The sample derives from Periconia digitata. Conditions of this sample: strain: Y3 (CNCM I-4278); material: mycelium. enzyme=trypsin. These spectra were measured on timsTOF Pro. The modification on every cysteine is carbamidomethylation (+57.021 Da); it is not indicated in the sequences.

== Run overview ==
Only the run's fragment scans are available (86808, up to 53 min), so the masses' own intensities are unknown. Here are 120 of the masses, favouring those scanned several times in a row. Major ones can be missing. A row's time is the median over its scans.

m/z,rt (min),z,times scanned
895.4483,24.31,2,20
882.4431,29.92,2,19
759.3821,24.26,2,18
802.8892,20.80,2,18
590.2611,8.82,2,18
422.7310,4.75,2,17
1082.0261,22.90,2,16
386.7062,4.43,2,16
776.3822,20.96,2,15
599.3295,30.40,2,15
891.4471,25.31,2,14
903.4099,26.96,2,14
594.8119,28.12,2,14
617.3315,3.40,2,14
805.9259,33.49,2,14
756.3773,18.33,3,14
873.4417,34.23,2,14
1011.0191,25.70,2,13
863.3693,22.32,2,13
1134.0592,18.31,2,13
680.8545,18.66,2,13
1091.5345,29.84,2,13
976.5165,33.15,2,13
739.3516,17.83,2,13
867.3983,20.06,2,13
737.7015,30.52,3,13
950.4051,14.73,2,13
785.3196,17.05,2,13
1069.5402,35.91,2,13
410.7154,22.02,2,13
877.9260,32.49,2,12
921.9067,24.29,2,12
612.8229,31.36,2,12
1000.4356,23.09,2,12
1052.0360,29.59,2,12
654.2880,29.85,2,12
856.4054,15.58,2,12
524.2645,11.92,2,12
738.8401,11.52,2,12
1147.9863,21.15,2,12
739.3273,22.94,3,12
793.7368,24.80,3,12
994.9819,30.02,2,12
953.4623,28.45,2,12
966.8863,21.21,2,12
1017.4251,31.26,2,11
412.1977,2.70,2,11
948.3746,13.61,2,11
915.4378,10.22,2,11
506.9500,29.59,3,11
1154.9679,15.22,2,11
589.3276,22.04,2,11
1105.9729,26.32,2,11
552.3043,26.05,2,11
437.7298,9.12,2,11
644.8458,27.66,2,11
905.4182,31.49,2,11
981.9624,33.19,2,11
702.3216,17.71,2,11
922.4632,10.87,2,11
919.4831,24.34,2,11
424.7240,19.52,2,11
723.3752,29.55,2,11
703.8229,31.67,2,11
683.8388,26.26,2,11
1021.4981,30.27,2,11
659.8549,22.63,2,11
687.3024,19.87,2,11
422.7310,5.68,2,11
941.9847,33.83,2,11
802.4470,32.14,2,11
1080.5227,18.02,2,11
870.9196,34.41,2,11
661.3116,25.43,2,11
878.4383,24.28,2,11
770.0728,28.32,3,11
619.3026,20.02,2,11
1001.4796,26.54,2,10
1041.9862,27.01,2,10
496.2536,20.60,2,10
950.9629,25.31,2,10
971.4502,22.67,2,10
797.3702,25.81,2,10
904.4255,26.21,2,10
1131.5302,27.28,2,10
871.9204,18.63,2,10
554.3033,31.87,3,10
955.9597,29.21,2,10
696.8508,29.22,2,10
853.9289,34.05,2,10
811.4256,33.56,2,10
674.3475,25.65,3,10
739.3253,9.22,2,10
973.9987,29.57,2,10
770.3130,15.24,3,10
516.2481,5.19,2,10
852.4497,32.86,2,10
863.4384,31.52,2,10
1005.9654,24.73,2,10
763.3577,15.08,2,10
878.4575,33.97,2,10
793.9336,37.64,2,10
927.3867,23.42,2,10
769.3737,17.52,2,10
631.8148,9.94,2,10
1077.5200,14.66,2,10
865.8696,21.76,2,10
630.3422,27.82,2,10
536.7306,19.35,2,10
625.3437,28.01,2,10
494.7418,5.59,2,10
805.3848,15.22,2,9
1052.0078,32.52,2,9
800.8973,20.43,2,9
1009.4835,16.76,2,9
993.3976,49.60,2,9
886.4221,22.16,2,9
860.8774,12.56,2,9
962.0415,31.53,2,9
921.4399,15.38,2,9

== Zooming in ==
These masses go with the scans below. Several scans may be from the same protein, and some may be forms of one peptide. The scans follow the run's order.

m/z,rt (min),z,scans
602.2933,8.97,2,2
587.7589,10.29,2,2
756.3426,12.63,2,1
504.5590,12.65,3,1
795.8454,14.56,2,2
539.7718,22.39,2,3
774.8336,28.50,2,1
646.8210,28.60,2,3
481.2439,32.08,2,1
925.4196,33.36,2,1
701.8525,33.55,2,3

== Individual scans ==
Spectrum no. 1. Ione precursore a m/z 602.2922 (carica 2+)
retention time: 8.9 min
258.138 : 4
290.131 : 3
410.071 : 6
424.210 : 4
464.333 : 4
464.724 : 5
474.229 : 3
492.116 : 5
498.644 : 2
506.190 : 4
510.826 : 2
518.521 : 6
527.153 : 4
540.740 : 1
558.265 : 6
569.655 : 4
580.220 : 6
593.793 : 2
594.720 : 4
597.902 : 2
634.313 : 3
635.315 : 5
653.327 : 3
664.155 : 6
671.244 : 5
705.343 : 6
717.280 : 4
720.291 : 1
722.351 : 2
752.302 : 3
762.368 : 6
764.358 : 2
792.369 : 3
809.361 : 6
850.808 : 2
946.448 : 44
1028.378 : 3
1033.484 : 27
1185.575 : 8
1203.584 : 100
Identified fragments: b3 (258.138) | b5-H2O (424.210) | y10-H2O 2+ (464.724) | prec-NH3 2+ (593.793) | y6 (634.313) | b8-H2O (653.327) | y7 (705.343) | y8 (762.368) | y10 (946.448) | y11 (1033.484) | prec (1203.584)
ID: IGSPSGATSSPSR
Confidence: 0.90
Source protein: C3H1-type domain-containing protein (PDIGIT_LOCUS8598, A0A9W4UGG2)

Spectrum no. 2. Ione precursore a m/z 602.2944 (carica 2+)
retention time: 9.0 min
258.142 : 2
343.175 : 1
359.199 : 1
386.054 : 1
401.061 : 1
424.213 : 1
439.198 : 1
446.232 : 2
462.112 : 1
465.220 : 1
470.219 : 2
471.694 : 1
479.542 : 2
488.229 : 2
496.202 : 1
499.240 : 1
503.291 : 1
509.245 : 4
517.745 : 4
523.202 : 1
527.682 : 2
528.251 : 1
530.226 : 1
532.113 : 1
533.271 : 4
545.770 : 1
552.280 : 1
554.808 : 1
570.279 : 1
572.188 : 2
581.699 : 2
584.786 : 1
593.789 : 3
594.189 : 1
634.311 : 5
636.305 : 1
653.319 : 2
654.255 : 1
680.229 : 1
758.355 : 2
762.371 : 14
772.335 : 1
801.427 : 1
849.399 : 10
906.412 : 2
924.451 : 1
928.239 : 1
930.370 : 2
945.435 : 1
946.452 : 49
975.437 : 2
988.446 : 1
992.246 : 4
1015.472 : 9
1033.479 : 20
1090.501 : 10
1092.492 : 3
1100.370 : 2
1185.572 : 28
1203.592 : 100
Same precursor as scan 1 and at about the same time. Shared peaks include scan 1's b3, y6, y8, y10 and y11.
Identified fragments: b3 (258.142) | y3 (359.199) | b5-H2O (424.213) | y4 (446.232) | y10-NH3 2+ (465.220) | b6 (499.240) | y5 (533.271) | b7-H2O (552.280) | b7 (570.279) | prec-NH3 2+ (593.789) | y6 (634.311) | b8-H2O (653.319) | b9 (758.355) | y8 (762.371) | y9 (849.399) | b11-H2O (924.451) | y10 (946.452) | y11-H2O (1015.472) | y11 (1033.479) | y12 (1090.501) | prec (1203.592)
ID: IGSPSGATSSPSR
Confidence: 0.99
Source protein: C3H1-type domain-containing protein (PDIGIT_LOCUS8598, A0A9W4UGG2)

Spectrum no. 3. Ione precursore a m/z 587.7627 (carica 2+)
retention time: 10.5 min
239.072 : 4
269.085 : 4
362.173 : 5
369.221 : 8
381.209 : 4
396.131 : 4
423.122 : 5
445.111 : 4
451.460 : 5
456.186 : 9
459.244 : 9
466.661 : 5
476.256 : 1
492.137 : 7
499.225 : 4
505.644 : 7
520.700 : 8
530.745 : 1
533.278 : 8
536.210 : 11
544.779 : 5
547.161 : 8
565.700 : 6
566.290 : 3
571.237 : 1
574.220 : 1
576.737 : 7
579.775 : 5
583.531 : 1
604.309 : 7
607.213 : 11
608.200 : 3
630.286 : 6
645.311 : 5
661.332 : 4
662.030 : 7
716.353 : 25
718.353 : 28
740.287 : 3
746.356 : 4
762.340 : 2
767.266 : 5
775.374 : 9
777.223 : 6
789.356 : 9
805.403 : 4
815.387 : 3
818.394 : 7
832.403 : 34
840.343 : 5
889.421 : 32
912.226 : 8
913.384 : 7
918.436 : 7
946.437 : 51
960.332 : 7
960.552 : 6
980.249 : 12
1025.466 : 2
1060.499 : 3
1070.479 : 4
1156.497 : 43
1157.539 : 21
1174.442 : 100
Identified fragments: b3-NH3 (269.085) | y3-NH3 (362.173) | y4 (476.256) | y13 2+ (530.745) | y5 (533.278) | y6 (604.309) | y7 (661.332) | y8 (718.353) | y9 (775.374) | y10 (832.403) | y11 (889.421) | y12 (946.437) | y13 (1060.499)
ID: NNGGGGGGAGPFGR
Confidence: 0.99
Source protein: C3H1-type domain-containing protein (PDIGIT_LOCUS8598, A0A9W4UGG2)

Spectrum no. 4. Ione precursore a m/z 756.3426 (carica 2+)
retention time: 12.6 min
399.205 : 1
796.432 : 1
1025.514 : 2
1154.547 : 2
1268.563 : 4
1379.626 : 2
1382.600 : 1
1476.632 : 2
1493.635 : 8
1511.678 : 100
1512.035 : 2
Identified fragments: y3 (399.205) | y7 (796.432) | y9 (1025.514) | y10 (1154.547) | y12-NH3 (1379.626) | prec (1511.678)
ID: DQNENDGNLLSHR
Confidence: 0.90
Source protein: C3H1-type domain-containing protein (PDIGIT_LOCUS8598, A0A9W4UGG2)

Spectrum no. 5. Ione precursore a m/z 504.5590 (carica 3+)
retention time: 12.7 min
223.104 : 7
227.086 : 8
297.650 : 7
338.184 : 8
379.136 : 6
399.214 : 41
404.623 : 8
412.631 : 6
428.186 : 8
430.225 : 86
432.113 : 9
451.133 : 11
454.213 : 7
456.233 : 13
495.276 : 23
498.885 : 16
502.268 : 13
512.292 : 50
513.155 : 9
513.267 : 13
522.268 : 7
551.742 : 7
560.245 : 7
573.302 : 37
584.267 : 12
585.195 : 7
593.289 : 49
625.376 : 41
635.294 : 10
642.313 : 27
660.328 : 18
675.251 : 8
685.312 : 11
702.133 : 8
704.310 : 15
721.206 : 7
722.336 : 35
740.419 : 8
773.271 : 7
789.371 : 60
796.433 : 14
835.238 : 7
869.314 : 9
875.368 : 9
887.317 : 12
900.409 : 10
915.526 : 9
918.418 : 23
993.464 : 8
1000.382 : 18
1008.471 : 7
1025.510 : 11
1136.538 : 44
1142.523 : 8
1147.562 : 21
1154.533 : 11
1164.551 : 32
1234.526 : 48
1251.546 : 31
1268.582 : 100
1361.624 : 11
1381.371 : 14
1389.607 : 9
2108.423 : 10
Same neutral mass as scan 4, in a different charge state and at about the same time. Recurring here: scan 4's y3, y7, y9 and y10.
Identified fragments: internal LSH (338.184) | y3 (399.214) | y8 2+ (456.233) | y4-NH3 (495.276) | prec-NH3 3+ (498.885) | y4 (512.292) | y9 2+ (513.267) | y5 (625.376) | b7 (773.271) | y7 (796.433) | b8-H2O (869.314) | b8 (887.317) | b9 (1000.382) | y9-NH3 (1008.471) | y9 (1025.510) | y10-H2O (1136.538) | y10 (1154.533) | y11 (1268.582)
ID: DQNENDGNLLSHR
Confidence: 0.99
Source protein: C3H1-type domain-containing protein (PDIGIT_LOCUS8598, A0A9W4UGG2)

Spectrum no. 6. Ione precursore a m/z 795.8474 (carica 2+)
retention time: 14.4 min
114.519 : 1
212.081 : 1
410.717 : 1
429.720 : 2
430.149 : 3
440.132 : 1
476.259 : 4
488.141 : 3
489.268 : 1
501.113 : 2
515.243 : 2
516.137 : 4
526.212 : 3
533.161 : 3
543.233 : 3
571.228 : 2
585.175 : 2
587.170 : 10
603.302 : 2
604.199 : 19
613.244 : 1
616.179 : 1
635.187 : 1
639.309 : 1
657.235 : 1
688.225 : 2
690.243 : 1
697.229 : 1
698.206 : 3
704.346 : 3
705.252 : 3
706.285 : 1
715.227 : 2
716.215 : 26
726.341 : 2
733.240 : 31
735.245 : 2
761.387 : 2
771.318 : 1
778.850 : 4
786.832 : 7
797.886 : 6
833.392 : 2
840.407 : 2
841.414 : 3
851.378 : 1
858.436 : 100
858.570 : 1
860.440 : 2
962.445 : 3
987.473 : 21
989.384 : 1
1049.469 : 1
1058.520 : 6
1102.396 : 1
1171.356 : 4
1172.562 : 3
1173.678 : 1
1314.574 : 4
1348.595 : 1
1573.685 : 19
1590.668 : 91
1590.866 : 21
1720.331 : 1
Identified fragments: y9 2+ (429.720) | y5 (489.268) | b5-NH3 (516.137) | b5 (533.161) | b6-NH3 (587.170) | b6 (604.199) | b7-H2O (715.227) | b7-NH3 (716.215) | b7 (733.240) | y8 (761.387) | prec-H2O 2+ (786.832) | y9-NH3 (841.414) | y9 (858.436) | y10 (987.473) | y11 (1058.520) | b11 (1102.396) | y12 (1172.562) | prec (1590.668)
ID: DGMDNAEPGTNGVSAR
Confidence: 0.90
Source protein: Spermatogenesis-associated protein 20-like TRX domain-containing protein (PDIGIT_LOCUS4104, A0A9W4XGR8)

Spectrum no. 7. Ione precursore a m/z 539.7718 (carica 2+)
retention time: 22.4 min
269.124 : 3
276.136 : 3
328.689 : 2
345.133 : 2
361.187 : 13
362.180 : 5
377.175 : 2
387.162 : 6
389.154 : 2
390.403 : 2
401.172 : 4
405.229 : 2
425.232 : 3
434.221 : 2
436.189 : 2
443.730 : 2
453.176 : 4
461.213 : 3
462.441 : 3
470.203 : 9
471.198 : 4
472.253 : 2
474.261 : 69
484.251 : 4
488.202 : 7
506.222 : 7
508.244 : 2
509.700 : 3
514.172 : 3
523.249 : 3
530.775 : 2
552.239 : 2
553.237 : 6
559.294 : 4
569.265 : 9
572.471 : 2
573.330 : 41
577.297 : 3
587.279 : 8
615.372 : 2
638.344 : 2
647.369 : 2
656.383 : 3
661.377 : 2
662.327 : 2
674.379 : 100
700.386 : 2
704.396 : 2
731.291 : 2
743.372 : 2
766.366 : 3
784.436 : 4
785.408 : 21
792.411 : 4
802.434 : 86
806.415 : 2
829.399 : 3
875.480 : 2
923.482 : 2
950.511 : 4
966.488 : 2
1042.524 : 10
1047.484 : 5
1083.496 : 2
Identified fragments: y6-H2O 2+ (328.689) | a3 (377.175) | b3-H2O (387.162) | y4 (474.261) | b4-H2O (488.202) | b4 (506.222) | prec-H2O 2+ (530.775) | y5 (573.330) | b5-H2O (587.279) | y6 (674.379) | y7-H2O (784.436) | y7-NH3 (785.408) | y7 (802.434)
ID: EFQTVLGER
Confidence: 0.99
Source protein: Spermatogenesis-associated protein 20-like TRX domain-containing protein (PDIGIT_LOCUS4104, A0A9W4XGR8)

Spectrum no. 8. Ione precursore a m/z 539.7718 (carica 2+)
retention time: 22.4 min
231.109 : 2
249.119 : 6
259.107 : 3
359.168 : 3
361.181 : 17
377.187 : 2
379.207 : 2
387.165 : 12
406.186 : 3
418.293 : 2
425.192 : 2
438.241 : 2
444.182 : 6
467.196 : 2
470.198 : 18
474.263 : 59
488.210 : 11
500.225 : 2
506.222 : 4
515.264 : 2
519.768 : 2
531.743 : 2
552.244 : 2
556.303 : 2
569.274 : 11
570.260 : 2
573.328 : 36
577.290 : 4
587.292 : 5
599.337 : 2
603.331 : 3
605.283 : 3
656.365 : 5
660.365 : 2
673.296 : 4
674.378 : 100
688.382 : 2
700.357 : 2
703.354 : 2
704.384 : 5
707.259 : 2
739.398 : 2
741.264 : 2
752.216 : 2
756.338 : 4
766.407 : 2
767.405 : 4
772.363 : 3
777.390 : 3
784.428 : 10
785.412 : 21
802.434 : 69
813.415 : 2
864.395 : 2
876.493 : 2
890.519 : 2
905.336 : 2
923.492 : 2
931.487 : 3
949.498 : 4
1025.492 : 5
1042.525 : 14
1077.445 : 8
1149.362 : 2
The same precursor as scan 7 and at about the same time. Shared peaks include that scan's b4, y4, y5, y6 and y7.
Identified fragments: a2 (249.119) | b2-H2O (259.107) | y3 (361.181) | a3 (377.187) | b3-H2O (387.165) | y4 (474.263) | b4-H2O (488.210) | b4 (506.222) | y5-NH3 (556.303) | y5 (573.328) | a5 (577.290) | b5 (605.283) | y6-H2O (656.365) | y6 (674.378) | b6-H2O (700.357) | y7-H2O (784.428) | y7-NH3 (785.412) | y7 (802.434) | y8-H2O (931.487) | y8 (949.498)
ID: EFQTVLGER
Confidence: 0.99
Source protein: Spermatogenesis-associated protein 20-like TRX domain-containing protein (PDIGIT_LOCUS4104, A0A9W4XGR8)

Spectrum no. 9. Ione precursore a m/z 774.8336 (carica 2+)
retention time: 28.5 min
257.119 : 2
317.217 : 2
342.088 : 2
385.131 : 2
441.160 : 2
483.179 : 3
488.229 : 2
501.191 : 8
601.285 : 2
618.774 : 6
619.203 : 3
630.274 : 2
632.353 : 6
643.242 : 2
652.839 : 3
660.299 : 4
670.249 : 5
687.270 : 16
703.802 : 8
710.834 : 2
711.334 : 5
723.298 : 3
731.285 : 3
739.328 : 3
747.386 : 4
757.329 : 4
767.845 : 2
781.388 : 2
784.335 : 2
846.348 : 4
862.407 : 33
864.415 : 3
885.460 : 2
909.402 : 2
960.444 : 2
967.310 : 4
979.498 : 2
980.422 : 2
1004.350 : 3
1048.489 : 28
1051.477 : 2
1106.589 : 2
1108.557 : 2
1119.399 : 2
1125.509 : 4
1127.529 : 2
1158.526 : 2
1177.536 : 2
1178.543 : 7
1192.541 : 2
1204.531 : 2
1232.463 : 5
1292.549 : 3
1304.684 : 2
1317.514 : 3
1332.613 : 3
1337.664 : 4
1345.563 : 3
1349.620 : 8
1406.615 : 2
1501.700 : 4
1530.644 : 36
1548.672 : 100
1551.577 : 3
Identified fragments: b3 (257.119) | y3 (317.217) | b5-H2O (483.179) | b5 (501.191) | y6 (632.353) | b6-NH3 (670.249) | b6 (687.270) | y12 2+ (703.802) | y13 2+ (739.328) | y7 (747.386) | y8 (862.407) | b9 (1004.350) | y9 (1048.489) | b10 (1119.399) | y10 (1177.536) | b11 (1232.463) | y11 (1292.549) | b12 (1345.563) | y12 (1406.615) | prec (1548.672)
ID: AANDEWDDSDLIGK
Confidence: 0.99
Source protein: C3H1-type domain-containing protein (PDIGIT_LOCUS8598, A0A9W4UGG2)

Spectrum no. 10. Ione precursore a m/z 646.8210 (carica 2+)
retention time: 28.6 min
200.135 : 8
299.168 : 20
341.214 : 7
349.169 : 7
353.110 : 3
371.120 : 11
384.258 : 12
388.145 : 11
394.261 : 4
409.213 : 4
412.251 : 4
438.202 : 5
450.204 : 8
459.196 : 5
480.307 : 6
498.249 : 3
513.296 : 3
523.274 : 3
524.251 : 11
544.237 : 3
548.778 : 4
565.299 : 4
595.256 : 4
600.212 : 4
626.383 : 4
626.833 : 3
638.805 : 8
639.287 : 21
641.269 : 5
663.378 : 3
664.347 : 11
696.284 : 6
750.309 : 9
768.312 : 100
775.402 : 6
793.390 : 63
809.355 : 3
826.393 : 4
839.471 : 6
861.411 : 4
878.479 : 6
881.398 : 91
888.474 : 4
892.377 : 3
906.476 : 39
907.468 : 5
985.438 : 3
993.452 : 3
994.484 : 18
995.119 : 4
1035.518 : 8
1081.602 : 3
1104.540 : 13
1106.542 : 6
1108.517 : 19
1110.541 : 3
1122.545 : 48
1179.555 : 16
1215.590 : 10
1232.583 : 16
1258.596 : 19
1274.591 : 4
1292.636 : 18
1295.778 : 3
Identified fragments: b3 (299.168) | internal NLL (341.214) | a4 (384.258) | y3 (409.213) | b4 (412.251) | y4 (524.251) | y6-H2O (750.309) | y6 (768.312) | y7 (881.398) | y8 (994.484) | y9 (1108.517) | y10 (1179.555) | prec (1292.636)
ID: LANLLEDDAYR
Confidence: 0.99
Source protein: Spermatogenesis-associated protein 20-like TRX domain-containing protein (PDIGIT_LOCUS4104, A0A9W4XGR8)

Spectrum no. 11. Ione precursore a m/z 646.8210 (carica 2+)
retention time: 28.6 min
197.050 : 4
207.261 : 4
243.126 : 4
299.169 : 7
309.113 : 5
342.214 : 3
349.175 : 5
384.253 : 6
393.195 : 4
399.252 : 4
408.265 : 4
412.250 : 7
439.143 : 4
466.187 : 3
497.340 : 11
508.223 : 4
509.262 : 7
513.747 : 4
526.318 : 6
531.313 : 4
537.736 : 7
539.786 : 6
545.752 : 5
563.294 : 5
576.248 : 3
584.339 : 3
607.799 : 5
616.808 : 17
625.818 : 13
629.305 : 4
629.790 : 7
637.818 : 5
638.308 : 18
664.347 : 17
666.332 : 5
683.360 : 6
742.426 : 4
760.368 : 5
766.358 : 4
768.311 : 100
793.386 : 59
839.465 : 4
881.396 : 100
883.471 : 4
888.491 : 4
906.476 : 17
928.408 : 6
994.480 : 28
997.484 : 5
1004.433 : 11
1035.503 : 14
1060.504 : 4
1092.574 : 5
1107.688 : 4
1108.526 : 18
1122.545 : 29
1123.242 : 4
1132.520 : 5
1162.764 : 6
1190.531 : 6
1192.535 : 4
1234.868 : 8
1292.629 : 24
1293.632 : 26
The same precursor as scan 10 and at about the same time. Recurring here: scan 10's b3, b4, y6, y7, y8 and y9.
Identified fragments: b3 (299.169) | b4 (412.250) | y9-H2O 2+ (545.752) | prec-H2O 2+ (637.818) | prec-NH3 2+ (638.308) | y6 (768.311) | y7 (881.396) | y8 (994.480) | y9 (1108.526)
ID: LANLLEDDAYR
Confidence: 0.90
Source protein: Spermatogenesis-associated protein 20-like TRX domain-containing protein (PDIGIT_LOCUS4104, A0A9W4XGR8)

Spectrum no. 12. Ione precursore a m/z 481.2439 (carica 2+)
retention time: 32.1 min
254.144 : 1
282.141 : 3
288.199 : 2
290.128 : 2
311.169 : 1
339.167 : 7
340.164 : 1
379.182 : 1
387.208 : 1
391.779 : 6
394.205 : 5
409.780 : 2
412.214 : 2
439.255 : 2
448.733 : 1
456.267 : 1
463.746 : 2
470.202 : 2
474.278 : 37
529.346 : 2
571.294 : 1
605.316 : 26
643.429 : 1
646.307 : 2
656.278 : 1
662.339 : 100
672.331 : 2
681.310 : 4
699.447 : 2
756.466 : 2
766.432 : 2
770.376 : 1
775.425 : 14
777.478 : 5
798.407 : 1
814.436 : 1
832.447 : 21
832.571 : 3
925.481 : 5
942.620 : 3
Identified fragments: b3-H2O (282.141) | y2 (288.199) | b4-H2O (339.167) | y3-H2O (456.267) | b5-H2O (470.202) | y3 (474.278) | y4 (605.316) | b6-H2O (656.278) | y5 (662.339) | y6 (775.425) | y7 (832.447)
ID: EGLGMWLR
Confidence: 0.99
Source protein: Spermatogenesis-associated protein 20-like TRX domain-containing protein (PDIGIT_LOCUS4104, A0A9W4XGR8)

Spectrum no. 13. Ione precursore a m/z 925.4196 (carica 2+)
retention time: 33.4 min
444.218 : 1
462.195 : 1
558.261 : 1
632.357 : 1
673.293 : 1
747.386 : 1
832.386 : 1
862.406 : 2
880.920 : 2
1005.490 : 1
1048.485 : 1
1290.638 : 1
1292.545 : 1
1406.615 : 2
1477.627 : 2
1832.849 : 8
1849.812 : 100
Against scan 9, the neutral mass is about 301.17 Da heavier. Recurring here: that scan's y6, y7, y8, y9, y11 and y12.
Identified fragments: b5 (444.218) | b6 (558.261) | y6 (632.357) | b7 (673.293) | y7 (747.386) | y8 (862.406) | y9 (1048.485) | y11 (1292.545) | y12 (1406.615) | y13 (1477.627) | prec (1849.812)
ID: GPFAANDEWDDSDLIGK
Confidence: 0.90
Source protein: C3H1-type domain-containing protein (PDIGIT_LOCUS8598, A0A9W4UGG2)

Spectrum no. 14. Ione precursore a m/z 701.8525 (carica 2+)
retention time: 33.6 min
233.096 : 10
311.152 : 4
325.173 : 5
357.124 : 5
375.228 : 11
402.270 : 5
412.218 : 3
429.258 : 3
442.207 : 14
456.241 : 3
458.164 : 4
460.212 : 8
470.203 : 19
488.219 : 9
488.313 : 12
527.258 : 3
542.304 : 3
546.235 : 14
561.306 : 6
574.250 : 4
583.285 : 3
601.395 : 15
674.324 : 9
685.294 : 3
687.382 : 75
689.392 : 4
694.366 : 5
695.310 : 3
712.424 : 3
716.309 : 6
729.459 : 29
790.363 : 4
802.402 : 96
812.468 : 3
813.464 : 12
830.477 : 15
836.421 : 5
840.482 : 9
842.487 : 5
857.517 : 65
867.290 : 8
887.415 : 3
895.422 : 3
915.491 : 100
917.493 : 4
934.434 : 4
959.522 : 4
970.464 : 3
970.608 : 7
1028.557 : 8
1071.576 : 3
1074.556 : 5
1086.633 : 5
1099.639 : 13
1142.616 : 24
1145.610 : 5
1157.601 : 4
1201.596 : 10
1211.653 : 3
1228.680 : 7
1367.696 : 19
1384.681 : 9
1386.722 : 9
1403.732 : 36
Identified fragments: a2 (233.096) | b4-H2O (357.124) | y4 (402.270) | b5-H2O (470.203) | b5 (488.219) | b6-H2O (583.285) | y7 (687.382) | y8 (802.402) | y9 (915.491) | y12 (1142.616)
ID: EMGGIIDPGMLAAK
Confidence: 0.90
Source protein: Large ribosomal subunit protein uL2m (PDIGIT_LOCUS864, A0A9W4U3T3)

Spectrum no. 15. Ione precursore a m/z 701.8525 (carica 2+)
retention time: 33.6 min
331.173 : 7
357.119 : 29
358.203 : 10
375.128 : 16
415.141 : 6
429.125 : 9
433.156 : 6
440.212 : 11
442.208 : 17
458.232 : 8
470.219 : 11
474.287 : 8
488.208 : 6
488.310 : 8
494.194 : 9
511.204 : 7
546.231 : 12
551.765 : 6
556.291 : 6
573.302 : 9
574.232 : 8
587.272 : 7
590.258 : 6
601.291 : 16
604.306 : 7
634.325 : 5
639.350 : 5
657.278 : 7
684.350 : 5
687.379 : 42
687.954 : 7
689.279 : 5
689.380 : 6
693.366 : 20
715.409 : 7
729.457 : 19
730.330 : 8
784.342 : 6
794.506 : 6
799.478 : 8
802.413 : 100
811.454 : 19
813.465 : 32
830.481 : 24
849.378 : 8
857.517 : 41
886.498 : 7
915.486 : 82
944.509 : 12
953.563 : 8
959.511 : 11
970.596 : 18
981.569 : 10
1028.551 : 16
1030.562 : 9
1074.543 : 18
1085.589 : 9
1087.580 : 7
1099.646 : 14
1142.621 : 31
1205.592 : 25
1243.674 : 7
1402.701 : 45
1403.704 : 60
The same precursor as scan 14 and at about the same time. The peaks in common include that scan's b5, y7, y8, y9 and y12.
Identified fragments: b4-H2O (357.119) | b4 (375.128) | b5 (488.208) | y6-NH3 (573.302) | b6 (601.291) | y7 (687.379) | y8 (802.413) | y9 (915.486) | y10 (1028.551) | y11 (1085.589) | y12 (1142.621)
ID: EMGGIIDPGMLAAK
Confidence: 0.90
Source protein: Large ribosomal subunit protein uL2m (PDIGIT_LOCUS864, A0A9W4U3T3)

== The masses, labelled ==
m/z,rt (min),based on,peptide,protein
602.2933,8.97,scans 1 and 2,IGSPSGATSSPSR,C3H1-type domain-containing protein (A0A9W4UGG2)
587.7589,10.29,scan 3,NNGGGGGGAGPFGR,C3H1-type domain-containing protein (A0A9W4UGG2)
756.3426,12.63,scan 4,DQNENDGNLLSHR,C3H1-type domain-containing protein (A0A9W4UGG2)
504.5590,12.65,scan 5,DQNENDGNLLSHR,C3H1-type domain-containing protein (A0A9W4UGG2)
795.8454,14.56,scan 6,DGMDNAEPGTNGVSAR,Spermatogenesis-associated protein 20-like TRX domain-containing protein (A0A9W4XGR8)
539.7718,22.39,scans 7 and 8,EFQTVLGER,Spermatogenesis-associated protein 20-like TRX domain-containing protein (A0A9W4XGR8)
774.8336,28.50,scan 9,AANDEWDDSDLIGK,C3H1-type domain-containing protein (A0A9W4UGG2)
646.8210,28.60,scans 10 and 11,LANLLEDDAYR,Spermatogenesis-associated protein 20-like TRX domain-containing protein (A0A9W4XGR8)
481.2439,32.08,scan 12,EGLGMWLR,Spermatogenesis-associated protein 20-like TRX domain-containing protein (A0A9W4XGR8)
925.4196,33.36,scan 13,GPFAANDEWDDSDLIGK,C3H1-type domain-containing protein (A0A9W4UGG2)
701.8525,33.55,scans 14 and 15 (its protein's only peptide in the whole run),EMGGIIDPGMLAAK,Large ribosomal subunit protein uL2m (A0A9W4U3T3) (rests on one peptide)

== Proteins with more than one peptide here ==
- Scans 1, 2, 3, 4, 5, 9 and 13: 5 peptides of C3H1-type domain-containing protein (PDIGIT_LOCUS8598, A0A9W4UGG2). These scans cover residues 192-205, 392-408, 434-446 and 463-475 of its 667 residues.
- Scans 6, 7, 8, 10, 11 and 12: 4 peptides of Spermatogenesis-associated protein 20-like TRX domain-containing protein (PDIGIT_LOCUS4104, A0A9W4XGR8). These scans cover residues 439-447, 659-674, 679-689 and 760-767 of its 802 residues.